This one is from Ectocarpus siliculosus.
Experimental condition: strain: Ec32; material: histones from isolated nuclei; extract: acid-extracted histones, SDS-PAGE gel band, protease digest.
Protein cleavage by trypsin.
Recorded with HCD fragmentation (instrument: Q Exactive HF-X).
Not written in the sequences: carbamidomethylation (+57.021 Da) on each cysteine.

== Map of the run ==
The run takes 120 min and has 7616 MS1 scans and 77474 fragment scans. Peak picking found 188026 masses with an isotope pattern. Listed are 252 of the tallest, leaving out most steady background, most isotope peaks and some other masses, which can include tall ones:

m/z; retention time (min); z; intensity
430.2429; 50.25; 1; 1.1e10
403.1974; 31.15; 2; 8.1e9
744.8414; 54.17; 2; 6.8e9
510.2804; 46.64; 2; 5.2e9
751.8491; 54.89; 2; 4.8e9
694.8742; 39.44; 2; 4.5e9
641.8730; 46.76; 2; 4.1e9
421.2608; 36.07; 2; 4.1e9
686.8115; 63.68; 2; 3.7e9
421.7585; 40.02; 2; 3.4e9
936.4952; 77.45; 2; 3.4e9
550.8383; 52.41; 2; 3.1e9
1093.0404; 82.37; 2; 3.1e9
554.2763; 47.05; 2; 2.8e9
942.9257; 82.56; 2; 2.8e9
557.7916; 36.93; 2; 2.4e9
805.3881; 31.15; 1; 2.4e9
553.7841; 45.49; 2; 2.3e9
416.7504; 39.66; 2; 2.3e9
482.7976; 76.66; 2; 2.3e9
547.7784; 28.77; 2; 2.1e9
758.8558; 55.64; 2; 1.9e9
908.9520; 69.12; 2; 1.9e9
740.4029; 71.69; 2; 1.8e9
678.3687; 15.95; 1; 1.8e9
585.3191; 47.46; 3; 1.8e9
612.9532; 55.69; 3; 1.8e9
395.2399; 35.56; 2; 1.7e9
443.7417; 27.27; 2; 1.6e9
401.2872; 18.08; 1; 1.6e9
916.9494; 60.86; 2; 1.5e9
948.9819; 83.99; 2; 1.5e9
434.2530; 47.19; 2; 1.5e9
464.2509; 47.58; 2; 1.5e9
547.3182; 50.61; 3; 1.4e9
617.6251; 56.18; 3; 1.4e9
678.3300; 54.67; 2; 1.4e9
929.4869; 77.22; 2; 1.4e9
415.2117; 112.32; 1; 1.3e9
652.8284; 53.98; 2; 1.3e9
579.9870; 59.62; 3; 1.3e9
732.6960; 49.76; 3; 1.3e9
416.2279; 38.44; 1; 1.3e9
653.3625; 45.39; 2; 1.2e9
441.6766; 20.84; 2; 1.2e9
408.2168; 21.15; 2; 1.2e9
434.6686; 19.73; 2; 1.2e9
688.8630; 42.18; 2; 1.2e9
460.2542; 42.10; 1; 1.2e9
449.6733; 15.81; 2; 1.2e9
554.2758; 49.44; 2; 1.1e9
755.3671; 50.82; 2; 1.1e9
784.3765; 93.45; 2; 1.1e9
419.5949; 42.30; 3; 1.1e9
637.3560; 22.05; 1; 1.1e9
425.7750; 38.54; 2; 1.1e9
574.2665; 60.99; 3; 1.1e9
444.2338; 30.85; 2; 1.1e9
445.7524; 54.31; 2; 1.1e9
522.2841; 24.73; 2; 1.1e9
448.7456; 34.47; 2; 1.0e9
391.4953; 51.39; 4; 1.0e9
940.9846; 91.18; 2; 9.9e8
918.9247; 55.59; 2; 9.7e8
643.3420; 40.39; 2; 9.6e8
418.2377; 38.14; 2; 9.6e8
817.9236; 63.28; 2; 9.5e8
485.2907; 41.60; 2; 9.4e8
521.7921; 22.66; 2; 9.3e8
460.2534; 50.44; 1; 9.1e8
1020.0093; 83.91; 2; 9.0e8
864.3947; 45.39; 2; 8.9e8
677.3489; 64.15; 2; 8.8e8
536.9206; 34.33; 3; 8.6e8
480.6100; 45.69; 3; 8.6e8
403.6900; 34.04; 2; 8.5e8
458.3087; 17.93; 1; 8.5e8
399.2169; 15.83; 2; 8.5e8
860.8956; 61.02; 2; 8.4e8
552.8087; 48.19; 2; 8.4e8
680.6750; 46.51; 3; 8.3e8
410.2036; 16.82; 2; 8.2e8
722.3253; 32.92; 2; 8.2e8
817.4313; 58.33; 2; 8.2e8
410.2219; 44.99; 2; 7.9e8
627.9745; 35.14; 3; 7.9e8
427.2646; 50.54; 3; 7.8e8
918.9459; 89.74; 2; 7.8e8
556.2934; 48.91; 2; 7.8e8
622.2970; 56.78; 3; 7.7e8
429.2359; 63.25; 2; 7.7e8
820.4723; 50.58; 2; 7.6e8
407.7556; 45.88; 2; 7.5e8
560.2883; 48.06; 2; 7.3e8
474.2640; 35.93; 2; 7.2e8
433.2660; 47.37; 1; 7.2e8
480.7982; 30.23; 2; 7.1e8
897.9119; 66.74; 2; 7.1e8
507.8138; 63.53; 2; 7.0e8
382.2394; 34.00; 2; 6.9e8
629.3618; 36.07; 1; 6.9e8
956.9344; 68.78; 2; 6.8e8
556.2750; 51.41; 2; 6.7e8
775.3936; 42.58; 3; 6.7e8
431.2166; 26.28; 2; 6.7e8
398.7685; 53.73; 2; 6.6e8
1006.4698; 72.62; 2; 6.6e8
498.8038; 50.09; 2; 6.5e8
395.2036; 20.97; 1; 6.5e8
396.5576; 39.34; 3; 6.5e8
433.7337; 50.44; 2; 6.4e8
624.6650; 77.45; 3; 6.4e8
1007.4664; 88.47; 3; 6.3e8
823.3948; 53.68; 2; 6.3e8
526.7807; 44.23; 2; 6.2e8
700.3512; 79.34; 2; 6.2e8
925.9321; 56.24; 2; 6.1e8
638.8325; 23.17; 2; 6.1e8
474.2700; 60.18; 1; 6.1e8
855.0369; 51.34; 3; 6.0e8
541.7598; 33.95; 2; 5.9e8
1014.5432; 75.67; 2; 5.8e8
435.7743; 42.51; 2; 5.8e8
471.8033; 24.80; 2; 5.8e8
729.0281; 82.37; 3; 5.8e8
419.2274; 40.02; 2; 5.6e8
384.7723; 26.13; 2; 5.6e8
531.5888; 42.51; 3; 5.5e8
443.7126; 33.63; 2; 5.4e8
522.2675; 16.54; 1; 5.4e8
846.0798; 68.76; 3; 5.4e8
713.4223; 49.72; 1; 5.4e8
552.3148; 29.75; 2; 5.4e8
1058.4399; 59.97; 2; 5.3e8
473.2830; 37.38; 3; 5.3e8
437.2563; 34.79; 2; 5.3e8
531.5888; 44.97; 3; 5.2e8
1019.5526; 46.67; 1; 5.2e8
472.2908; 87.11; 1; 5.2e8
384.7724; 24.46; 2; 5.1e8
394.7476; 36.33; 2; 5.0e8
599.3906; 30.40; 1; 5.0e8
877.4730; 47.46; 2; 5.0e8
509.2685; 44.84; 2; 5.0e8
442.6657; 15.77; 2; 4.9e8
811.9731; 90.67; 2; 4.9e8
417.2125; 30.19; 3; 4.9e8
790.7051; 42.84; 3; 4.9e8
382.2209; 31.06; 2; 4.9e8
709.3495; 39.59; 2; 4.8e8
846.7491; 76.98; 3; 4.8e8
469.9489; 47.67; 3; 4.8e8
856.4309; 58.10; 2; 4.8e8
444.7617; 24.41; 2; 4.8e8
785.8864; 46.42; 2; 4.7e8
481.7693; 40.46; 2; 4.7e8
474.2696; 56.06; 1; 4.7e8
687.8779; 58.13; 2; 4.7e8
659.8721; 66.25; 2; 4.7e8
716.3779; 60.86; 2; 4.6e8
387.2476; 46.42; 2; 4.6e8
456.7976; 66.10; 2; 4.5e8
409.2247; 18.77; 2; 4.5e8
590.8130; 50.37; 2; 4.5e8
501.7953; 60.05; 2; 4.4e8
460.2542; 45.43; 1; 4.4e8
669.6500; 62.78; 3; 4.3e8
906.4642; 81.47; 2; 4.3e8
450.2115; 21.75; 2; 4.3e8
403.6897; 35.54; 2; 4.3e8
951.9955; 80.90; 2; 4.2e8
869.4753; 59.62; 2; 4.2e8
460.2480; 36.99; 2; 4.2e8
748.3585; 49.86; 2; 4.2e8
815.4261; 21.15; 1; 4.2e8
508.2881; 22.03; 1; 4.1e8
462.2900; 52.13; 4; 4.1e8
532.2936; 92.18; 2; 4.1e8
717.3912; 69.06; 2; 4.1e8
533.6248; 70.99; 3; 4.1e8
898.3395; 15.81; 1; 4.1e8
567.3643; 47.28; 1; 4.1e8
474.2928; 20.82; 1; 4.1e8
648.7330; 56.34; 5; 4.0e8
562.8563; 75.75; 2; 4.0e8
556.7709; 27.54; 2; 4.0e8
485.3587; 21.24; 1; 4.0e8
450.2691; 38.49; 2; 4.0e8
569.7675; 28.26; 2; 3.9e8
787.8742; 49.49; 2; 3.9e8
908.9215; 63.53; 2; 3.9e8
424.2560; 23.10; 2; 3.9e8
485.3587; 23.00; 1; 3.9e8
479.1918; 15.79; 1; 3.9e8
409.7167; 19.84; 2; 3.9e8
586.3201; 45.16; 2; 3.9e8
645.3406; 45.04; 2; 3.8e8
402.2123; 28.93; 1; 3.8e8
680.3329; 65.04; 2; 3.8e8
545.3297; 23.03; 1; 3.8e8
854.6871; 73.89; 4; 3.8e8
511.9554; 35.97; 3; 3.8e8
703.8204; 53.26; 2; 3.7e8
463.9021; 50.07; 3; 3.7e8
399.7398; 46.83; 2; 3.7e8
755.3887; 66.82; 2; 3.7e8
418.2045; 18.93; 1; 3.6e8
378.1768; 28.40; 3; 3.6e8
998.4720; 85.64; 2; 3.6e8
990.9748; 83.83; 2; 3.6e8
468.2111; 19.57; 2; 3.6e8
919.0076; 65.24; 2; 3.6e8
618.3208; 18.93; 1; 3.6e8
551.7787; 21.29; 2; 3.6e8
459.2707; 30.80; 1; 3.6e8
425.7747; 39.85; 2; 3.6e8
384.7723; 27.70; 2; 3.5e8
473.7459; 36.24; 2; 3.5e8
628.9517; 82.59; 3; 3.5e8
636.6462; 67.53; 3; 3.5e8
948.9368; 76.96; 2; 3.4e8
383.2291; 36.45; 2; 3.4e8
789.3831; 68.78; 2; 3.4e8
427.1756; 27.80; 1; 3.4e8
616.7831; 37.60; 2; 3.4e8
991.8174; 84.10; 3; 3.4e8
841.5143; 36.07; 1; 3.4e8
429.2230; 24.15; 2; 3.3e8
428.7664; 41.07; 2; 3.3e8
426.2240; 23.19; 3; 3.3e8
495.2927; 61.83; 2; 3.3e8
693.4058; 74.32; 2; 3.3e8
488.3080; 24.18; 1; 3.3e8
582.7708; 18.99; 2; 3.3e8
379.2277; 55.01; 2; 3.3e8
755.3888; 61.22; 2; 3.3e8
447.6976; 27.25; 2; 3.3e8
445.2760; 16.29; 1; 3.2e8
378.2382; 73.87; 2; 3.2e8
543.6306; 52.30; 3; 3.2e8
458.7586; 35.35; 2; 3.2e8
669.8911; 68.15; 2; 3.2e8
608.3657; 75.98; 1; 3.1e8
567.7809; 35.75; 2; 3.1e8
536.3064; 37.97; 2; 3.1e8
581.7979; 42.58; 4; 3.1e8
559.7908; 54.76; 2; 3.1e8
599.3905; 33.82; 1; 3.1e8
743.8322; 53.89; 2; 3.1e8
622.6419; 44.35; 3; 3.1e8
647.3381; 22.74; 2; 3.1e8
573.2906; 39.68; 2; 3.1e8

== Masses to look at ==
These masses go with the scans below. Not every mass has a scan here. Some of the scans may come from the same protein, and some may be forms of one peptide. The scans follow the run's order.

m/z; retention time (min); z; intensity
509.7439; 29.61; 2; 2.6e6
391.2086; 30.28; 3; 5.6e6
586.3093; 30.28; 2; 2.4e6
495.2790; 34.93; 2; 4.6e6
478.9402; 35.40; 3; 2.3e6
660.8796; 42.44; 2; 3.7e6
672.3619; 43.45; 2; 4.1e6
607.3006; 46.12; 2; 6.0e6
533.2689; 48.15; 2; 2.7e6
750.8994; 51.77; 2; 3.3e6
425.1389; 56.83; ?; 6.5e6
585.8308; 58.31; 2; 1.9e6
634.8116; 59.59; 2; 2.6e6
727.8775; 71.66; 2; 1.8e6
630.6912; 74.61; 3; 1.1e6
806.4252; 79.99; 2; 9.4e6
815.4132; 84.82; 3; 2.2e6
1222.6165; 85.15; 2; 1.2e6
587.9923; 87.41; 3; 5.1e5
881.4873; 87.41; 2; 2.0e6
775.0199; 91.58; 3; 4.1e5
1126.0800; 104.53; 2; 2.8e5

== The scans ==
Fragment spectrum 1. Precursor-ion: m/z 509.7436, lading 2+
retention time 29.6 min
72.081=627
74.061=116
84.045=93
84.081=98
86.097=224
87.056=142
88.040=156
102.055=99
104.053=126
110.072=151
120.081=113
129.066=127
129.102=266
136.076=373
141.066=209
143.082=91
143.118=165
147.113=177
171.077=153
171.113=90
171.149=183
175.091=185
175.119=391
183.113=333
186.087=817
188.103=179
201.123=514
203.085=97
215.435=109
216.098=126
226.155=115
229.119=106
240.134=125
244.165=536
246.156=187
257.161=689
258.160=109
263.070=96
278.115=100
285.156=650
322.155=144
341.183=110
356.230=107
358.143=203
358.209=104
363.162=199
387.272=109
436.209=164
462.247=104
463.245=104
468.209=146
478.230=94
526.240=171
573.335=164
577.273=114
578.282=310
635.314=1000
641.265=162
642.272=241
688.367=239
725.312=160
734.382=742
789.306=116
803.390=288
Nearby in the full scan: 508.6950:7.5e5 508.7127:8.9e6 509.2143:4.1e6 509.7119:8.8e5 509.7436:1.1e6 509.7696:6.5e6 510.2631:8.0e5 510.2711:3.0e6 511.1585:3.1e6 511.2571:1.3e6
Ion assignments: [(72.081, "V immonium"), (74.061, "T immonium"), (86.097, "L/I immonium"), (87.056, "a(1)"), (88.040, "D immonium"), (175.119, "y(1)"), (188.103, "a(2)"), (216.098, "b(2)"), (387.272, "y(3)"), (573.335, "y(5)"), (688.367, "y(6)"), (803.390, "y(7)")]
Peptide candidates:
  NTDDADVIR (99%)
Protein: Tyrosine--tRNA ligase (Esi_0053_0006, D8LPN5)

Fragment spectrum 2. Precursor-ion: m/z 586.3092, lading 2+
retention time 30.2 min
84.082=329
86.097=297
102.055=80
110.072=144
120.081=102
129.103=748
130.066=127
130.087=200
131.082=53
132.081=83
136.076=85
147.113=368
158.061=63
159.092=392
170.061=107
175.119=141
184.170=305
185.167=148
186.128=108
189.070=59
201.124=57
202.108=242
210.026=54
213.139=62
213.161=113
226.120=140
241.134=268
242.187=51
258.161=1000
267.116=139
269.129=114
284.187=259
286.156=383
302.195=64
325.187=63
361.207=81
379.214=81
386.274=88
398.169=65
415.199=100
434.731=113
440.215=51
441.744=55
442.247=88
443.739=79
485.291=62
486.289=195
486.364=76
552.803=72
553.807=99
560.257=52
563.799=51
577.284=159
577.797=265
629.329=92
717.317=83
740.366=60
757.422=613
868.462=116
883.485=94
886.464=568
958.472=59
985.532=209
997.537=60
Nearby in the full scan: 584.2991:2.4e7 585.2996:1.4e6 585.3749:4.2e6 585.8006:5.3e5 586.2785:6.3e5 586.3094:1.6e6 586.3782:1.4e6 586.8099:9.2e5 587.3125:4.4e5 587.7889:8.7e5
Ion assignments: [(84.082, "K-NH3 immonium"), (102.055, "E immonium"), (129.103, "y(1)-H2O"), (130.087, "y(1)-NH3"), (147.113, "y(1)"), (159.092, "W immonium"), (258.161, "a(2)"), (286.156, "b(2)"), (379.214, "y(6) 2+"), (415.199, "b(3)"), (434.731, "y(7)-H2O 2+"), (443.739, "y(7) 2+"), (577.797, "precursor-NH3 2+"), (757.422, "y(6)"), (868.462, "y(7)-H2O"), (886.464, "y(7)"), (985.532, "y(8)")]
Peptide candidates:
  WVEPERVEK (99%)
Protein: Thylakoid membrane protein (Esi_0570_0003, D7G4M9)

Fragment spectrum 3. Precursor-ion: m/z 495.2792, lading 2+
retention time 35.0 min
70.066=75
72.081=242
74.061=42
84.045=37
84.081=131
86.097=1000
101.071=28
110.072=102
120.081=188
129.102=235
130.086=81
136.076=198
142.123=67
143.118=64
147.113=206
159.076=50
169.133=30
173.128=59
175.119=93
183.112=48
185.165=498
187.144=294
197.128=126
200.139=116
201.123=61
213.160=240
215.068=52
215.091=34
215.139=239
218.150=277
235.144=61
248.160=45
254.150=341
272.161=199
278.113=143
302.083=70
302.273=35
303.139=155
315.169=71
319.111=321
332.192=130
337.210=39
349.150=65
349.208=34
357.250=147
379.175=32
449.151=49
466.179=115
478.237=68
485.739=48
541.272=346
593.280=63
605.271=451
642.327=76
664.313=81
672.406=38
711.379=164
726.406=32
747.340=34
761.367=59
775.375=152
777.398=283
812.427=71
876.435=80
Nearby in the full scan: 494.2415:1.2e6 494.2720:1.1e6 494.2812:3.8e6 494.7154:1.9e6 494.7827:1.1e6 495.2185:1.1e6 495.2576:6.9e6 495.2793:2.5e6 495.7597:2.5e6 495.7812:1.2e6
Ion assignments: [(72.081, "V immonium"), (74.061, "T immonium"), (84.045, "E-H2O immonium"), (84.081, "K-NH3 immonium"), (86.097, "L/I immonium"), (129.102, "y(1)-H2O"), (130.086, "y(1)-NH3"), (147.113, "y(1)"), (185.165, "a(2)"), (213.160, "b(2)"), (248.160, "y(2)"), (349.208, "y(3)"), (593.280, "y(5)"), (664.313, "y(6)"), (777.398, "y(7)")]
Peptide candidates:
  IVLADETTK (90%)
Protein: Tyrosine--tRNA ligase (Esi_0053_0006, D8LPN5)

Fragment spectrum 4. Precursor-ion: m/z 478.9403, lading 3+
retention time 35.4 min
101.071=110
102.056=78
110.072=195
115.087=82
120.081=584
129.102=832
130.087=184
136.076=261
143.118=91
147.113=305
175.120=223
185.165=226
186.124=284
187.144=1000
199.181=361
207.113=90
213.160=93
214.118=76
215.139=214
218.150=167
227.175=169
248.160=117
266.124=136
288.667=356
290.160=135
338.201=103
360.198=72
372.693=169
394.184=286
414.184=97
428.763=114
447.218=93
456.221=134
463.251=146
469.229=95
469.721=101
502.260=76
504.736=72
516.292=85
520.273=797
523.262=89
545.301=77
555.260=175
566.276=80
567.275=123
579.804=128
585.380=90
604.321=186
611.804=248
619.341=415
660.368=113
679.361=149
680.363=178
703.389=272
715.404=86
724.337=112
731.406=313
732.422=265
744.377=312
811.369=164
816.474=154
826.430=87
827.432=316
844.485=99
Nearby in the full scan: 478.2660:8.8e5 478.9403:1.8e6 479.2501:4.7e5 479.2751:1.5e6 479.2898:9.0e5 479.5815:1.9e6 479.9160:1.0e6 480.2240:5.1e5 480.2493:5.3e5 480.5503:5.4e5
Ion assignments: [(101.071, "a(2)"), (110.072, "H immonium"), (129.102, "y(1)-H2O"), (130.087, "y(1)-NH3"), (147.113, "y(1)"), (214.118, "internal VGG"), (248.160, "y(2)"), (266.124, "b(3)"), (394.184, "b(4)"), (463.251, "y(5)"), (502.260, "y(6)-H2O"), (520.273, "y(6)"), (604.321, "b(6)"), (619.341, "y(7)"), (703.389, "b(7)"), (715.404, "y(8)-NH3"), (732.422, "y(8)"), (816.474, "b(8)")]
Peptide candidates:
  AGHQPIVLVGGGTTK (99%)
Protein: Tyrosine--tRNA ligase (Esi_0053_0006, D8LPN5)

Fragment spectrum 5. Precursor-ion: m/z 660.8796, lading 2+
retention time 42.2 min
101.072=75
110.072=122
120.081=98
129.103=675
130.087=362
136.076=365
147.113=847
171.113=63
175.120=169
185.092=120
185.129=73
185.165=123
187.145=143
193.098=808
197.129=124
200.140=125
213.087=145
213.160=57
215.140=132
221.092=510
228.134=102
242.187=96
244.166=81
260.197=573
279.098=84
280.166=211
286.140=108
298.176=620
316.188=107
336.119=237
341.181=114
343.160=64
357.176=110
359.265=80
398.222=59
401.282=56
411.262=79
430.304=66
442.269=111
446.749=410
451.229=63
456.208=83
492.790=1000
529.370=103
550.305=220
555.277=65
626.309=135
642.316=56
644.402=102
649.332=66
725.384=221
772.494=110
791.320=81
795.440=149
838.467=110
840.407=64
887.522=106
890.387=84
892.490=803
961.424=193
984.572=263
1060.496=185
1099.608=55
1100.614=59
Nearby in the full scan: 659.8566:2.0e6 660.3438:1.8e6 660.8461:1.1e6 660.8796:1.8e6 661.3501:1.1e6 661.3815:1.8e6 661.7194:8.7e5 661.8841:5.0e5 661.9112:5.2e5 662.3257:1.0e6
Ion assignments: [(101.072, "Q immonium"), (129.103, "y(1)-H2O"), (130.087, "y(1)-NH3"), (147.113, "y(1)"), (187.145, "a(2)"), (197.129, "b(2)-H2O"), (215.140, "b(2)"), (244.166, "y(2)"), (298.176, "b(3)-H2O"), (316.188, "b(3)"), (341.181, "y(7)-NH3 2+"), (398.222, "y(8) 2+"), (411.262, "b(4)-H2O"), (442.269, "y(4)"), (446.749, "y(9) 2+"), (451.229, "internal PPGAQ"), (795.440, "y(8)"), (892.490, "y(9)")]
Peptide candidates:
  LTTLPPGAQPTPK (99%)
Protein: Thylakoid membrane protein (Esi_0570_0003, D7G4M9)
Probable co-eluting peptide: GYDPDKDVAVLK, 2+, precursor 660.35. Ions: b(2) 221.092, y(2) 260.197, b(3) 336.119, y(3) 359.265, y(4) 430.304, y(5) 529.370, y(6) 644.402, y(7) 772.494, b(7) 791.320, y(8) 887.522, b(8) 890.387, b(9) 961.424, y(9) 984.572, b(10) 1060.496, y(10) 1099.608

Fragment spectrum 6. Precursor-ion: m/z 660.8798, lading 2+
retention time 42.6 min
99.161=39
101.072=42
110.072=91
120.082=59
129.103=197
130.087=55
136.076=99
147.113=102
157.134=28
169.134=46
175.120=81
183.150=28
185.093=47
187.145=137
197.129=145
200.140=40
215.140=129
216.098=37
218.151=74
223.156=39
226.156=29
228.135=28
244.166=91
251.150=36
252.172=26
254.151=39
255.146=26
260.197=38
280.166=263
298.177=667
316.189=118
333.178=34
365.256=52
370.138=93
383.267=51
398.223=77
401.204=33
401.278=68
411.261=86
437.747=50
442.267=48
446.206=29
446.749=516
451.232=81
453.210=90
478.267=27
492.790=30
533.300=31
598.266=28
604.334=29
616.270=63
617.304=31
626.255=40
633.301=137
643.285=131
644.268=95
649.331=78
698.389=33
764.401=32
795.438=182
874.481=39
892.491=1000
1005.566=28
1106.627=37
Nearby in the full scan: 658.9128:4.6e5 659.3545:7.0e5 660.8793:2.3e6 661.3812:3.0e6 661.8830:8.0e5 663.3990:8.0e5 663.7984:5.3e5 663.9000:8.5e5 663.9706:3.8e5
The same precursor as scan 5 and at about the same time. The peaks in common include scan 5's b(3), y(1), y(2), y(4), y(8), y(8) 2+, y(9) and y(9) 2+.
Ion assignments: [(101.072, "Q immonium"), (129.103, "y(1)-H2O"), (130.087, "y(1)-NH3"), (147.113, "y(1)"), (187.145, "a(2)"), (197.129, "b(2)-H2O"), (215.140, "b(2)"), (226.156, "y(2)-H2O"), (244.166, "y(2)"), (298.177, "b(3)-H2O"), (316.189, "b(3)"), (398.223, "y(8) 2+"), (411.261, "b(4)-H2O"), (437.747, "y(9)-H2O 2+"), (442.267, "y(4)"), (446.749, "y(9) 2+"), (451.232, "internal PPGAQ"), (604.334, "y(12) 2+"), (698.389, "y(7)"), (795.438, "y(8)"), (874.481, "y(9)-H2O"), (892.491, "y(9)"), (1106.627, "y(11)")]
Peptide candidates:
  LTTLPPGAQPTPK (99%)
Protein: Thylakoid membrane protein (Esi_0570_0003, D7G4M9)

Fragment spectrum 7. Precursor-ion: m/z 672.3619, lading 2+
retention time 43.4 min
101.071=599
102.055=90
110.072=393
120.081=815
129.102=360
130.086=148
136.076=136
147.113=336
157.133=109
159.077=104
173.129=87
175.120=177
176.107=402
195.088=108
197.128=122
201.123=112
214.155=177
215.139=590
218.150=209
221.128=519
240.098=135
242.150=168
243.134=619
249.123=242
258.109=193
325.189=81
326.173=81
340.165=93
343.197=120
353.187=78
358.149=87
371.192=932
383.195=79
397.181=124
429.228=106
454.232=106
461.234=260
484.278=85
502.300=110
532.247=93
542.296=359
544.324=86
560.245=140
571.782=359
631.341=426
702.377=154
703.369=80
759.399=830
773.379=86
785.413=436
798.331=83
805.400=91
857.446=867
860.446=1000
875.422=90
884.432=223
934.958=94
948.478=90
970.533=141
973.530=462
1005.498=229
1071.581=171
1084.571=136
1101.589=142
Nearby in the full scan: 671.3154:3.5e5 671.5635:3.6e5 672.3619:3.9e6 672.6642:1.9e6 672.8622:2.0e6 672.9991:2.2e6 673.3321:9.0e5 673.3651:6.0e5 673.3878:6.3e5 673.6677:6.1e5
Ion assignments: [(101.071, "Q immonium"), (102.055, "E immonium"), (129.102, "y(1)-H2O"), (130.086, "y(1)-NH3"), (147.113, "y(1)"), (159.077, "internal TG"), (201.123, "y(2)-NH3"), (214.155, "internal QL-CO"), (215.139, "a(2)"), (218.150, "y(2)"), (240.098, "internal EQ-H2O"), (242.150, "internal QL"), (243.134, "b(2)"), (258.109, "internal EQ"), (343.197, "a(3)"), (371.192, "b(3)"), (461.234, "y(4)"), (484.278, "b(4)"), (542.296, "y(11)-H2O 2+"), (631.341, "y(6)"), (702.377, "y(7)"), (759.399, "y(8)"), (860.446, "y(9)"), (973.530, "y(10)"), (1084.571, "y(11)-NH3"), (1101.589, "y(11)")]
Peptide candidates:
  LEQLTGAGINEAK (99%)
Protein: Tyrosine--tRNA ligase (Esi_0053_0006, D8LPN5)

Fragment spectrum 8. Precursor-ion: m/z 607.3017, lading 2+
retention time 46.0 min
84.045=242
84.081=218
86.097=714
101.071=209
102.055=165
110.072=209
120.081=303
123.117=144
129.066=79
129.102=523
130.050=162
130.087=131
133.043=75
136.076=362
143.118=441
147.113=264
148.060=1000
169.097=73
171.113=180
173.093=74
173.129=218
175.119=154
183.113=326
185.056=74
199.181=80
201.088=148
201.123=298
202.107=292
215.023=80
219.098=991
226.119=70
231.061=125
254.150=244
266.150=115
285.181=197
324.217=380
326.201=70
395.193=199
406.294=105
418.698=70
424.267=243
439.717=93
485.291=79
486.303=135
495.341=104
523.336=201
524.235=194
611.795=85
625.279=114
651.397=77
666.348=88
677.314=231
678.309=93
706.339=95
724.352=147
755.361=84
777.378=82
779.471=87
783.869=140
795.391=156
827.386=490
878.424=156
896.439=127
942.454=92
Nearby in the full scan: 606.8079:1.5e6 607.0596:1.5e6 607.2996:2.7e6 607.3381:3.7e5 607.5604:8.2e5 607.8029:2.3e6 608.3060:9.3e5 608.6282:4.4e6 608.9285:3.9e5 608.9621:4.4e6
Ion assignments: [(84.045, "E-H2O immonium"), (102.055, "E immonium"), (130.050, "y(1)-H2O"), (148.060, "y(1)"), (173.129, "a(2)"), (183.113, "b(2)-H2O"), (201.088, "y(2)-H2O"), (201.123, "b(2)"), (219.098, "y(2)"), (254.150, "b(3)-H2O"), (266.150, "internal APP"), (395.193, "internal PPAE"), (524.235, "internal PPAEE"), (666.348, "b(7)"), (777.378, "b(8)-H2O"), (795.391, "b(8)"), (827.386, "y(8)-H2O"), (878.424, "b(9)-H2O"), (896.439, "b(9)"), (942.454, "y(9)")]
Peptide candidates:
  VTAPPAEETVAE (99%)
Protein: Thylakoid membrane protein (Esi_0570_0003, D7G4M9)

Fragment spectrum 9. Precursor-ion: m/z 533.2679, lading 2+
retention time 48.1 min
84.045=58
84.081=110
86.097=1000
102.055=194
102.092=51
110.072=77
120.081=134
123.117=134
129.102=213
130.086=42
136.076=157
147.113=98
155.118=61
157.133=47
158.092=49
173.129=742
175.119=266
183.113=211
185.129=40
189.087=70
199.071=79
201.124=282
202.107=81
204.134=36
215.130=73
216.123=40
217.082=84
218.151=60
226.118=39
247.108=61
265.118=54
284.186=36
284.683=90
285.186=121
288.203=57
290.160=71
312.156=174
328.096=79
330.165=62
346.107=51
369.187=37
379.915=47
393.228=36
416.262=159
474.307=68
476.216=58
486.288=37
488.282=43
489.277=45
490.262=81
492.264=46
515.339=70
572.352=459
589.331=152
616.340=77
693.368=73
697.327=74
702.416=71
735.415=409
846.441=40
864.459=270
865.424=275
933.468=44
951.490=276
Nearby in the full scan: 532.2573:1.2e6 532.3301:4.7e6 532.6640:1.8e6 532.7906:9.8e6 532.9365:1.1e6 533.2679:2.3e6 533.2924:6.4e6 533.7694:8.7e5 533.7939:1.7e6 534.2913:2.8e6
Ion assignments: [(84.045, "E-H2O immonium"), (86.097, "L/I immonium"), (102.055, "a(1)"), (158.092, "y(1)-NH3"), (175.119, "y(1)"), (189.087, "a(2)"), (199.071, "b(2)-H2O"), (217.082, "b(2)"), (346.107, "b(3)-H2O"), (474.307, "y(4)"), (589.331, "y(5)"), (702.416, "y(6)")]
Peptide candidates:
  ESM[Oxidation]LDSLVR (80%)
Protein: Uncharacterized protein (Esi_0000_0300, D8LB79), if the peptide is right
Probable co-eluting peptide: LSEYGVQLR, 2+, precursor 532.79. Ions: b(2) 201.124, y(2) 288.203, b(3) 330.165, y(3) 416.262, y(5) 572.352, y(6) 735.415, y(7) 864.459, y(8) 951.490

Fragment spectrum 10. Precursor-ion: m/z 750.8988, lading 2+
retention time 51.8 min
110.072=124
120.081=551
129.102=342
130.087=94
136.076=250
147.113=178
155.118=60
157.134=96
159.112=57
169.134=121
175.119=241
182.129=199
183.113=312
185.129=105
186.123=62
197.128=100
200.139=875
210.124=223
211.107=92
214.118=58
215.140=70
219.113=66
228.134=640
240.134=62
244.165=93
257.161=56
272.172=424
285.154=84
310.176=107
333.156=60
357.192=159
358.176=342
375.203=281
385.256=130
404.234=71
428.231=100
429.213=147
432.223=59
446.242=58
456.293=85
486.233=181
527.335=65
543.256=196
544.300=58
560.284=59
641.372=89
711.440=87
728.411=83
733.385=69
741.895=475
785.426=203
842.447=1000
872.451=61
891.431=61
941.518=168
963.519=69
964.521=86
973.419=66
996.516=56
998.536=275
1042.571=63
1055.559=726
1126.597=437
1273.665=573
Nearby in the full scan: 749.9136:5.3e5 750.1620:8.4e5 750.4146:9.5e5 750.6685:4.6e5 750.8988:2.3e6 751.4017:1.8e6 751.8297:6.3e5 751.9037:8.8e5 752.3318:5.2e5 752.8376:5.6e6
Ion assignments: [(120.081, "F immonium"), (157.134, "internal AL-CO"), (175.119, "y(1)"), (185.129, "internal AL"), (200.139, "a(2)"), (210.124, "b(2)-H2O"), (211.107, "b(2)-NH3"), (214.118, "internal GGV"), (219.113, "internal FA"), (228.134, "b(2)"), (272.172, "y(2)"), (285.154, "internal AGGV"), (333.156, "internal FAGG"), (357.192, "b(3)-H2O"), (358.176, "b(3)-NH3"), (375.203, "b(3)"), (385.256, "y(3)"), (428.231, "b(4)-H2O"), (429.213, "b(4)-NH3"), (446.242, "b(4)"), (456.293, "y(4)"), (486.233, "b(5)-NH3"), (527.335, "y(5)"), (543.256, "b(6)-NH3"), (560.284, "b(6)"), (641.372, "y(6)"), (728.411, "y(7)"), (741.895, "precursor-H2O 2+"), (785.426, "y(8)"), (842.447, "y(9)"), (941.518, "y(10)"), (998.536, "y(11)"), (1055.559, "y(12)"), (1126.597, "y(13)"), (1273.665, "y(14)")]
Peptide candidates:
  QVFAGGVGGSNAALPR (99%)
Protein: Tyrosine--tRNA ligase (Esi_0053_0006, D8LPN5)

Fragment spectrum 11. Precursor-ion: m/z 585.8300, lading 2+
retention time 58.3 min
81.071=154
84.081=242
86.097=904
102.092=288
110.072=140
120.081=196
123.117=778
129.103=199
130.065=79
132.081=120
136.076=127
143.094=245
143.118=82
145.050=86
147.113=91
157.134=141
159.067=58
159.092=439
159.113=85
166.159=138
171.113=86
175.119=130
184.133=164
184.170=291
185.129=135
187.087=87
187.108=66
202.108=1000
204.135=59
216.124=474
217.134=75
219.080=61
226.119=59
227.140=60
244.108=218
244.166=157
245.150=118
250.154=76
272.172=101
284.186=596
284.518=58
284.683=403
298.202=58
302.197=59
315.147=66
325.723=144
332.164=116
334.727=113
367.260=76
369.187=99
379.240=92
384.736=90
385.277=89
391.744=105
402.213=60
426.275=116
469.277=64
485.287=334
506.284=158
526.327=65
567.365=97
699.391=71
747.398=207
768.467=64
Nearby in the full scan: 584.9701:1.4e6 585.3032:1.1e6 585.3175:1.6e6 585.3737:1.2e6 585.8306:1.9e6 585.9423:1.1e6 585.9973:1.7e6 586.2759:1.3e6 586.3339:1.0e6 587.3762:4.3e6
Ion assignments: none made
Peptide candidates: unassigned

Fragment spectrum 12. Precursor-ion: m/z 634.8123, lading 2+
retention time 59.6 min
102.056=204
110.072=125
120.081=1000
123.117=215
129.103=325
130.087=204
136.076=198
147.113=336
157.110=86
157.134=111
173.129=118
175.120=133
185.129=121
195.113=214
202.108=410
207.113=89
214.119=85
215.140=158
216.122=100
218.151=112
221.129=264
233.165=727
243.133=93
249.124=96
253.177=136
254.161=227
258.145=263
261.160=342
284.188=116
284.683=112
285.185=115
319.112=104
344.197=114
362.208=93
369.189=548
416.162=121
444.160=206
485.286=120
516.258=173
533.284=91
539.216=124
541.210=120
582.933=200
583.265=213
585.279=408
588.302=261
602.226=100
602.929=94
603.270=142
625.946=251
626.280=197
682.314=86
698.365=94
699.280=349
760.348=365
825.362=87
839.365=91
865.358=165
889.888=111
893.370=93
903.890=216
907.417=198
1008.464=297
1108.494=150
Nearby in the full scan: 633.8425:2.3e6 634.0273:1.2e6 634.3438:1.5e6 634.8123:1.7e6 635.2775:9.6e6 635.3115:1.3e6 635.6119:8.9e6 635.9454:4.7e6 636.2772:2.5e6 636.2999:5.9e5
Ion assignments: [(120.081, "F immonium"), (129.103, "y(1)-H2O"), (130.087, "y(1)-NH3"), (147.113, "y(1)"), (218.151, "y(2)"), (233.165, "a(2)"), (261.160, "b(2)"), (344.197, "b(3)-H2O"), (362.208, "b(3)"), (588.302, "y(6)"), (760.348, "y(8)"), (907.417, "y(9)"), (1008.464, "y(10)")]
Peptide candidates:
  FLTFGDGPTDAK (99%)
Protein: Tyrosine--tRNA ligase (Esi_0053_0006, D8LPN5)

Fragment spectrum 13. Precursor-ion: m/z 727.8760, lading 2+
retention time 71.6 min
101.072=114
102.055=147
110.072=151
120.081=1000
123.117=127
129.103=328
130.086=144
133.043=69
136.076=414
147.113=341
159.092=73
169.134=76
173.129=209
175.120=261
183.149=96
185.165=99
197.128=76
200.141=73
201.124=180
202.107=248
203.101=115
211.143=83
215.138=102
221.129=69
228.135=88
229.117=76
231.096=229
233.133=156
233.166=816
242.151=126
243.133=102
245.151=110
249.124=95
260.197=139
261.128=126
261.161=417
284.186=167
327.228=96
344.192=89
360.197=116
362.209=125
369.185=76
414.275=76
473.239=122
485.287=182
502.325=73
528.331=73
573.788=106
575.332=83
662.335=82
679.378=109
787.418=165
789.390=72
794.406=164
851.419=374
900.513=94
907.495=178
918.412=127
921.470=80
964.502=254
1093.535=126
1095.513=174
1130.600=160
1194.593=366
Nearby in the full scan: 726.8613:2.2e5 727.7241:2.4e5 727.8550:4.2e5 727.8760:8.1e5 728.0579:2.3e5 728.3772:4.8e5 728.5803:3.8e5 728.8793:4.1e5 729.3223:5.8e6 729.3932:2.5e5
Ion assignments: [(102.055, "E immonium"), (120.081, "F immonium"), (129.103, "y(1)-H2O"), (130.086, "y(1)-NH3"), (147.113, "y(1)"), (173.129, "internal LS-CO"), (201.124, "internal LS"), (203.101, "internal TE-CO"), (215.138, "internal EL-CO"), (221.129, "internal FT-CO"), (231.096, "internal TE"), (233.166, "a(2)"), (243.133, "internal EL"), (249.124, "internal FT"), (260.197, "y(2)"), (261.161, "b(2)"), (362.209, "b(3)"), (473.239, "b(4)-H2O"), (502.325, "y(4)"), (662.335, "y(11)-H2O 2+"), (787.418, "y(7)-CH4SO"), (851.419, "y(7)"), (964.502, "y(8)"), (1130.600, "y(10)-CH4SO"), (1194.593, "y(10)")]
Peptide candidates:
  LFTELSM[Oxidation]DEILK (99%)
Protein: Tyrosine--tRNA ligase (Esi_0053_0006, D8LPN5)

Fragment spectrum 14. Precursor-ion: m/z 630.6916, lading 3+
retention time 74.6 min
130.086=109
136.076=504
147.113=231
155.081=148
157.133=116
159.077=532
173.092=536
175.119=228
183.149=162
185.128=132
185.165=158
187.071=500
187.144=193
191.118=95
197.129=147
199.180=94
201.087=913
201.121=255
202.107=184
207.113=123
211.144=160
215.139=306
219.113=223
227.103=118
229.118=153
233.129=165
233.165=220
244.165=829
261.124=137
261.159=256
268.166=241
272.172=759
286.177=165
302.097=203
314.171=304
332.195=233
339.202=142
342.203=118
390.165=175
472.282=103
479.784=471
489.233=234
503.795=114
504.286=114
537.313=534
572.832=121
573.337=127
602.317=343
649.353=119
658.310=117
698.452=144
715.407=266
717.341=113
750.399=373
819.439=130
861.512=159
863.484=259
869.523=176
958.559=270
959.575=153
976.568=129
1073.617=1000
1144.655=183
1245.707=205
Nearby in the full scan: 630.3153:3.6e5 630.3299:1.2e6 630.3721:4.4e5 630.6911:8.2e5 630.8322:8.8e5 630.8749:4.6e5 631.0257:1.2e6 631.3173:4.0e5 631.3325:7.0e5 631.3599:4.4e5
Ion assignments: [(130.086, "y(1)-NH3"), (147.113, "y(1)"), (173.092, "a(2)"), (201.087, "b(2)"), (286.177, "a(3)"), (314.171, "b(3)"), (332.195, "internal LFA"), (479.784, "y(9)-H2O 2+"), (537.313, "y(10) 2+"), (572.832, "y(11) 2+"), (573.337, "y(11) 2+ iso1"), (649.353, "y(6)"), (750.399, "y(7)"), (863.484, "y(8)"), (958.559, "y(9)-H2O"), (976.568, "y(9)"), (1073.617, "y(10)"), (1144.655, "y(11)"), (1245.707, "y(12)")]
Peptide candidates:
  AELFALTAPLITTSEGKK (99%)
Protein: Tyrosine--tRNA ligase (Esi_0053_0006, D8LPN5)

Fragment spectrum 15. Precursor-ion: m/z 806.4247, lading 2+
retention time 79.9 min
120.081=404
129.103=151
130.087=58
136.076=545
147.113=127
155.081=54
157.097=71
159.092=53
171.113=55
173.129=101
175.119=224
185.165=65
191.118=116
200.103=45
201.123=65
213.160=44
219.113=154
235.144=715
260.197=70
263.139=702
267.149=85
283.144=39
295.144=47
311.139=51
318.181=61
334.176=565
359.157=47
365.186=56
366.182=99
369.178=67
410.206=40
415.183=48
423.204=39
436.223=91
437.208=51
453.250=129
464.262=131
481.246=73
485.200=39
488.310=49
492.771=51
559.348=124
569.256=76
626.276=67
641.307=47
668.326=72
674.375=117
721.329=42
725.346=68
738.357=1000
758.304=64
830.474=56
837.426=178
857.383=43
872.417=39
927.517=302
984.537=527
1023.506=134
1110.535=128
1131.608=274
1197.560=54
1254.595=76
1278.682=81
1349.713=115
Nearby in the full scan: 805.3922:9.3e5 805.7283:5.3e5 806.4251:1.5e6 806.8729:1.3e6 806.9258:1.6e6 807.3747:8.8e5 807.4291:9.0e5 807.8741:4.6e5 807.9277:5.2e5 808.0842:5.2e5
Ion assignments: [(120.081, "F immonium"), (129.103, "y(1)-H2O"), (130.087, "y(1)-NH3"), (136.076, "Y immonium"), (147.113, "y(1)"), (155.081, "internal GP"), (171.113, "internal VA"), (185.165, "internal VI-CO"), (191.118, "internal AF-CO"), (213.160, "internal VI"), (219.113, "internal AF"), (235.144, "a(2)"), (260.197, "y(2)"), (263.139, "b(2)"), (267.149, "internal FF-CO"), (295.144, "internal FF"), (318.181, "internal VAF"), (334.176, "b(3)"), (366.182, "internal AFF"), (369.178, "internal PGVD"), (415.183, "internal VDAE"), (423.204, "internal AFFG"), (453.250, "a(4)"), (464.262, "y(9) 2+"), (481.246, "b(4)"), (488.310, "y(4)"), (492.771, "y(10) 2+"), (559.348, "y(5)"), (569.256, "internal PGVDAE"), (674.375, "y(6)"), (927.517, "y(9)"), (984.537, "y(10)"), (1131.608, "y(11)"), (1278.682, "y(12)"), (1349.713, "y(13)")]
Peptide candidates:
  YVAFFGPGVDAEVIK (99%)
Protein: Thylakoid membrane protein (Esi_0570_0003, D7G4M9)
Probable co-eluting peptide: VGSDGSSWVPGFFDR, 2+, precursor 806.87. Ions: b(2) 157.097, y(1) 175.119, b(4) 359.157, y(5) 641.307, y(6) 738.357, y(7) 837.426, y(8) 1023.506, y(9) 1110.535, y(11) 1254.595

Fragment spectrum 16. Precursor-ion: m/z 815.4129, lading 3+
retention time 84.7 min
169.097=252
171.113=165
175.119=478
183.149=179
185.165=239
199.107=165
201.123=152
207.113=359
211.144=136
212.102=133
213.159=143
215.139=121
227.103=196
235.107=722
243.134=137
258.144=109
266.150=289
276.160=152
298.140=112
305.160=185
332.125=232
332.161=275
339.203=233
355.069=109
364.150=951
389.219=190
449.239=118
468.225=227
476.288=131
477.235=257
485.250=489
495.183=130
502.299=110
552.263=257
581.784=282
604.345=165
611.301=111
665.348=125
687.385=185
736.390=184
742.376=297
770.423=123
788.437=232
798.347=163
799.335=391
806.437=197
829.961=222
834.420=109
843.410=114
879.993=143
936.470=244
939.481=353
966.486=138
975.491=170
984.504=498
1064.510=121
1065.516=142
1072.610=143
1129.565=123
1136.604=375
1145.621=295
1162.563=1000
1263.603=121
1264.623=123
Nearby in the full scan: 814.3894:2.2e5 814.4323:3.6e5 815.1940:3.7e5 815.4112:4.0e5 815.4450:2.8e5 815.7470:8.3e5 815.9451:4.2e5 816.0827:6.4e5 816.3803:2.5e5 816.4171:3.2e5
Ion assignments: [(207.113, "a(2)"), (235.107, "b(2)"), (258.144, "y(2)-H2O"), (266.150, "internal PPA"), (276.160, "y(2)"), (298.140, "internal PEA"), (339.203, "internal PLQ"), (364.150, "b(3)"), (449.239, "a(4)"), (476.288, "internal PPAPL"), (477.235, "b(4)"), (552.263, "y(4)"), (581.784, "y(10) 2+"), (604.345, "internal PPAPLQ"), (611.301, "internal PEAEAL"), (665.348, "y(5)"), (736.390, "y(6)"), (742.376, "b(7)"), (843.410, "y(15)-NH3 2+"), (936.470, "y(8)"), (975.491, "y(18)-H2O 2+"), (984.504, "y(18) 2+"), (1065.516, "y(9)"), (1162.563, "y(10)"), (1263.603, "y(11)")]
Peptide candidates:
  YAELPPAPLQTTPEAEALFEEK (99%)
Protein: Thylakoid membrane protein (Esi_0570_0003, D7G4M9)

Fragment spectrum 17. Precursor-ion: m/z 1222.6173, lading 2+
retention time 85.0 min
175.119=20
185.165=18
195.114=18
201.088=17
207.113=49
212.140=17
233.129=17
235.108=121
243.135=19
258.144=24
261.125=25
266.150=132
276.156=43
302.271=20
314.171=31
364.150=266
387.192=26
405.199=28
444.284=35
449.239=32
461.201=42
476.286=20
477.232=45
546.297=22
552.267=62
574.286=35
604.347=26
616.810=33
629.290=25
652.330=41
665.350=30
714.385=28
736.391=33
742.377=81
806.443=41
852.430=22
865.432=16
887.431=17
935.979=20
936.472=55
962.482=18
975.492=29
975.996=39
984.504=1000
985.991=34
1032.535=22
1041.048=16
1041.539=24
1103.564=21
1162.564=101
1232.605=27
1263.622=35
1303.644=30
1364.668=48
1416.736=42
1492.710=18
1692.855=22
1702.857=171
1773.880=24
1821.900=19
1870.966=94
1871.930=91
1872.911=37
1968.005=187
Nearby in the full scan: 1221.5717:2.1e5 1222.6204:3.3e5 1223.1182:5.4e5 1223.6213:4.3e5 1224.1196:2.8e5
Same neutral mass as scan 16, at another charge and at about the same time. The peaks in common include scan 16's y(2), y(4), y(5), y(6), y(8), y(10), y(11) and y(18) 2+.
Ion assignments: [(195.114, "internal PP"), (201.088, "internal AE"), (207.113, "a(2)"), (235.108, "b(2)"), (243.135, "internal EL"), (258.144, "y(2)-H2O"), (266.150, "internal PPA"), (276.156, "y(2)"), (314.171, "internal AEL"), (364.150, "b(3)"), (387.192, "y(3)-H2O"), (405.199, "y(3)"), (449.239, "a(4)"), (476.286, "internal PPAPL"), (477.232, "b(4)"), (546.297, "a(5)"), (552.267, "y(4)"), (574.286, "b(5)"), (604.347, "internal PPAPLQ"), (665.350, "y(5)"), (714.385, "a(7)"), (736.391, "y(6)"), (742.377, "b(7)"), (865.432, "y(7)"), (935.979, "y(17) 2+"), (936.472, "y(8)"), (975.492, "y(18)-H2O 2+"), (975.996, "y(18)-NH3 2+"), (984.504, "y(18) 2+"), (1032.535, "y(19)-NH3 2+"), (1041.048, "y(19) 2+"), (1162.564, "y(10)"), (1263.622, "y(11)"), (1364.668, "y(12)"), (1492.710, "y(13)"), (1702.857, "y(15)"), (1773.880, "y(16)"), (1870.966, "y(17)"), (1968.005, "y(18)")]
Peptide candidates:
  YAELPPAPLQTTPEAEALFEEK (99%)
Protein: Thylakoid membrane protein (Esi_0570_0003, D7G4M9)

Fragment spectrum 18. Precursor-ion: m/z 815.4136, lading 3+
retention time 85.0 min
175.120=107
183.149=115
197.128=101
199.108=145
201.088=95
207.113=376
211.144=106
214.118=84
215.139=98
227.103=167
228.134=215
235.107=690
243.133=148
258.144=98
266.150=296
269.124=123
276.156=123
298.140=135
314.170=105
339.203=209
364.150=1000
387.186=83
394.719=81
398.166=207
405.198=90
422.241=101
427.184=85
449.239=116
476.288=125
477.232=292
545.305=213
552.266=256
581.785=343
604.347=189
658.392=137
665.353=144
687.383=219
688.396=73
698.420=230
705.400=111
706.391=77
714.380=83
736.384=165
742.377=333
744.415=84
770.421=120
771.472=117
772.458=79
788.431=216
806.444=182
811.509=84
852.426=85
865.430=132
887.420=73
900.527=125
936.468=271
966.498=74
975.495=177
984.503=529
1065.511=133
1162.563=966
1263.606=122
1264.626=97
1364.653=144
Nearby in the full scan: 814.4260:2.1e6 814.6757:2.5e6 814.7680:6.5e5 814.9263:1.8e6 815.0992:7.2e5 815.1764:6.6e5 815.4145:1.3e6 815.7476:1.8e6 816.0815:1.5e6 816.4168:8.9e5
Same neutral mass as scan 17, in a different charge state and at about the same time. Shared peaks include that scan's y(5), y(6), y(7), y(8), y(10), y(11), y(12) and y(18) 2+.
Ion assignments: [(183.149, "internal LP-CO"), (199.108, "internal TP"), (201.088, "internal AE"), (207.113, "a(2)"), (211.144, "internal LP"), (215.139, "internal EL-CO"), (227.103, "internal PE"), (235.107, "b(2)"), (243.133, "internal EL"), (258.144, "y(2)-H2O"), (266.150, "internal PPA"), (276.156, "y(2)"), (298.140, "internal PEA"), (314.170, "internal AEL"), (339.203, "internal PLQ"), (364.150, "b(3)"), (387.186, "y(3)-H2O"), (405.198, "y(3)"), (427.184, "internal PEAE"), (449.239, "a(4)"), (476.288, "internal PPAPL"), (477.232, "b(4)"), (552.266, "y(4)"), (581.785, "y(10) 2+"), (604.347, "internal PPAPLQ"), (665.353, "y(5)"), (714.380, "a(7)"), (736.384, "y(6)"), (742.377, "b(7)"), (865.430, "y(7)"), (936.468, "y(8)"), (975.495, "y(18)-H2O 2+"), (984.503, "y(18) 2+"), (1065.511, "y(9)"), (1162.563, "y(10)"), (1263.606, "y(11)"), (1364.653, "y(12)")]
Peptide candidates:
  YAELPPAPLQTTPEAEALFEEK (99%)
Protein: Thylakoid membrane protein (Esi_0570_0003, D7G4M9)

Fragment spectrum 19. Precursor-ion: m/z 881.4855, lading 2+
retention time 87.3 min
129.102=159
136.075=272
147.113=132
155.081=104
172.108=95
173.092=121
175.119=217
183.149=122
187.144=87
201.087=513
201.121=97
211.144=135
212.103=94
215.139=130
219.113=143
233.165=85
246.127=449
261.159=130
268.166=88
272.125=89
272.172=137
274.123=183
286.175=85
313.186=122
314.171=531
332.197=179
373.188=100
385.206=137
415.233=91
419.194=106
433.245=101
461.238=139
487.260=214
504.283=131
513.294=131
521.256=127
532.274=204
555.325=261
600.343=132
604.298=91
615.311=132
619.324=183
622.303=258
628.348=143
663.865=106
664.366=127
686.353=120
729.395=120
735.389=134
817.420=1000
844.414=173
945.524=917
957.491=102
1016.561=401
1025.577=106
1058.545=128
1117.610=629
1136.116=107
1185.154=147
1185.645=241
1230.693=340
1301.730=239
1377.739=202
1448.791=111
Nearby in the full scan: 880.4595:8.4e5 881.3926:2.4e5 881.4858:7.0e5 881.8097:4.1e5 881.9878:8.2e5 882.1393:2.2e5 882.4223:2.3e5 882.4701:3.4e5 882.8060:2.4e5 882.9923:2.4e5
Compared with scan 14, the neutral mass is about 128.10 Da lighter. Recurring here: scan 14's b(2), b(3) and y(1). Moved by the same mass: scan 14's y(6) to 521.256 (y(5) here), y(7) to 622.303 (y(6) here), y(8) to 735.389 (y(7) here), y(10) to 945.524 (y(9) here), y(11) to 1016.561 (y(10) here).
Ion assignments: [(129.102, "y(1)-H2O"), (147.113, "y(1)"), (173.092, "a(2)"), (201.087, "b(2)"), (286.175, "a(3)"), (314.171, "b(3)"), (332.197, "internal LFA"), (433.245, "a(4)"), (461.238, "b(4)"), (504.283, "a(5)"), (521.256, "y(5)"), (532.274, "b(5)"), (604.298, "y(6)-H2O"), (622.303, "y(6)"), (735.389, "y(7)"), (945.524, "y(9)"), (1016.561, "y(10)"), (1117.610, "y(11)"), (1230.693, "y(12)"), (1301.730, "y(13)"), (1448.791, "y(14)")]
Peptide candidates:
  AELFALTAPLITTSEGK (99%)
Protein: Tyrosine--tRNA ligase (Esi_0053_0006, D8LPN5)

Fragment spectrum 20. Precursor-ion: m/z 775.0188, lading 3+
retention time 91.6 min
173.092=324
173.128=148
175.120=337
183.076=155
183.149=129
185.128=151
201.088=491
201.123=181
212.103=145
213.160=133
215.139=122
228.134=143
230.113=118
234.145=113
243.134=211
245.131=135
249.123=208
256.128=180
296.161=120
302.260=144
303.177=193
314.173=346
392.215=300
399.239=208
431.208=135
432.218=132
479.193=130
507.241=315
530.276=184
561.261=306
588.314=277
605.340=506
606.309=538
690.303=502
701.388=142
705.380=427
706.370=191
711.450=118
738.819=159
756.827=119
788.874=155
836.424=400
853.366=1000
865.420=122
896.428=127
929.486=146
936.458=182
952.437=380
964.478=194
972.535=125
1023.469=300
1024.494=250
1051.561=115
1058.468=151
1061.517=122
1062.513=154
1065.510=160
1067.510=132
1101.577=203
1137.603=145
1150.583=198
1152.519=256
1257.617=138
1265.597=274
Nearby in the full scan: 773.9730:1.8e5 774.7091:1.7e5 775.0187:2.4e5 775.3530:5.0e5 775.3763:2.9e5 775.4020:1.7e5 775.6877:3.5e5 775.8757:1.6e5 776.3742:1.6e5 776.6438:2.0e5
Ion assignments: [(175.120, "y(1)"), (249.123, "a(2)"), (303.177, "y(2)"), (432.218, "y(3)"), (479.193, "b(4)-H2O"), (561.261, "y(4)"), (690.303, "y(5)"), (853.366, "y(6)"), (952.437, "y(7)"), (1023.469, "y(8)"), (1152.519, "y(9)"), (1265.597, "y(10)")]
Peptide candidates:
  EFYGVDM[Oxidation]TVLEAVYEEEQR (99%)
Protein: Uncharacterized protein (Esi_0000_0300, D8LB79)
Probable co-eluting peptide: EALMTTVHAMTATQMVVDGTSK, 3+, precursor 774.71. Ions: b(2) 201.088, y(2) 234.145, b(3) 314.173, y(4) 392.215, y(5) 507.241, y(6) 606.309, y(7) 705.380, y(9) 964.478

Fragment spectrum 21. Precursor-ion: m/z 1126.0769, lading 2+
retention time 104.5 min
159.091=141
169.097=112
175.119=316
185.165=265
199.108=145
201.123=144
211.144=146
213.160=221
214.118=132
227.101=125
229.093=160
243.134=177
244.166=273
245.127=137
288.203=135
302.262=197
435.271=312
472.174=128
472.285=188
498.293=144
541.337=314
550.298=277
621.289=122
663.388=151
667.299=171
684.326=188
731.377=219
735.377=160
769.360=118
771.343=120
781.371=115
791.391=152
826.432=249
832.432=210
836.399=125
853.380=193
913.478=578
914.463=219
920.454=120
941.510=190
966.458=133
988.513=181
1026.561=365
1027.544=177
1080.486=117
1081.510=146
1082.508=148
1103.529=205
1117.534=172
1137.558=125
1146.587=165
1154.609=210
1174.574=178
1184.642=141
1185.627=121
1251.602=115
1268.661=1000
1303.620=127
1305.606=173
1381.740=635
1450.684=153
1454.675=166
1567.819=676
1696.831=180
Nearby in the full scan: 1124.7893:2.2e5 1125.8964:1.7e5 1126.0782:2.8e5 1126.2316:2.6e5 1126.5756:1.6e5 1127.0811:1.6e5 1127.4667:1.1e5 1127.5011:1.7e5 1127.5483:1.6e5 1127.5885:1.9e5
Ion assignments: [(159.091, "W immonium"), (175.119, "y(1)"), (185.165, "a(2)"), (201.123, "internal LS"), (213.160, "b(2)"), (214.118, "internal VN"), (229.093, "internal NN"), (288.203, "y(2)"), (435.271, "y(3)"), (550.298, "y(4)"), (663.388, "y(5)"), (667.299, "b(6)-NH3"), (684.326, "b(6)"), (853.380, "b(7)-NH3"), (913.478, "y(7)"), (966.458, "b(8)-NH3"), (1026.561, "y(8)"), (1154.609, "y(9)"), (1268.661, "y(10)"), (1381.740, "y(11)"), (1567.819, "y(12)")]
Peptide candidates:
  LVNNNEWLNQLSYLDFLR (99%)
Protein: Tyrosine--tRNA ligase (Esi_0053_0006, D8LPN5)

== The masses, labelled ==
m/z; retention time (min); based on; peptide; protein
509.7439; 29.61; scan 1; NTDDADVIR; Tyrosine--tRNA ligase (D8LPN5)
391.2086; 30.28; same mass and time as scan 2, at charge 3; WVEPERVEK; Thylakoid membrane protein (D7G4M9)
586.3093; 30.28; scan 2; WVEPERVEK; Thylakoid membrane protein (D7G4M9)
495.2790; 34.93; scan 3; IVLADETTK; Tyrosine--tRNA ligase (D8LPN5)
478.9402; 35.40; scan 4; AGHQPIVLVGGGTTK; Tyrosine--tRNA ligase (D8LPN5)
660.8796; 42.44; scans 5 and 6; LTTLPPGAQPTPK; Thylakoid membrane protein (D7G4M9)
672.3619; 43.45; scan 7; LEQLTGAGINEAK; Tyrosine--tRNA ligase (D8LPN5)
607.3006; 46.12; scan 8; VTAPPAEETVAE; Thylakoid membrane protein (D7G4M9)
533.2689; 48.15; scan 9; ESM[Oxidation]LDSLVR (uncertain); Uncharacterized protein (D8LB79), if the peptide is right
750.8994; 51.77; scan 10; QVFAGGVGGSNAALPR; Tyrosine--tRNA ligase (D8LPN5)
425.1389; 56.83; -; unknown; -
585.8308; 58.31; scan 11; unknown; -
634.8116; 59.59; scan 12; FLTFGDGPTDAK; Tyrosine--tRNA ligase (D8LPN5)
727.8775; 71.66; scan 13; LFTELSM[Oxidation]DEILK; Tyrosine--tRNA ligase (D8LPN5)
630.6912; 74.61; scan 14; AELFALTAPLITTSEGKK; Tyrosine--tRNA ligase (D8LPN5)
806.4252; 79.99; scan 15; YVAFFGPGVDAEVIK; Thylakoid membrane protein (D7G4M9)
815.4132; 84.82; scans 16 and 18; YAELPPAPLQTTPEAEALFEEK; Thylakoid membrane protein (D7G4M9)
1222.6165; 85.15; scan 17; YAELPPAPLQTTPEAEALFEEK; Thylakoid membrane protein (D7G4M9)
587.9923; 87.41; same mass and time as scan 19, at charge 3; AELFALTAPLITTSEGK; Tyrosine--tRNA ligase (D8LPN5)
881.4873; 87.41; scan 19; AELFALTAPLITTSEGK; Tyrosine--tRNA ligase (D8LPN5)
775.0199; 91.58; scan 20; EFYGVDM[Oxidation]TVLEAVYEEEQR; Uncharacterized protein (D8LB79)
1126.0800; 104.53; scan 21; LVNNNEWLNQLSYLDFLR; Tyrosine--tRNA ligase (D8LPN5)

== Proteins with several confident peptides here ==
- Scans 1, 3, 4, 7, 10, 12, 13, 14, 19 and 21: 10 peptides of Tyrosine--tRNA ligase (Esi_0053_0006, D8LPN5). These scans cover residues 171-185, 218-247, 324-341, 368-376, 380-413 and 430-445 of its 524 residues.
- Scans 2, 5, 6, 8, 15, 16, 17 and 18: 5 peptides of Thylakoid membrane protein (Esi_0570_0003, D7G4M9). These scans cover residues 150-171, 242-265 and 277-301 of its 301 residues.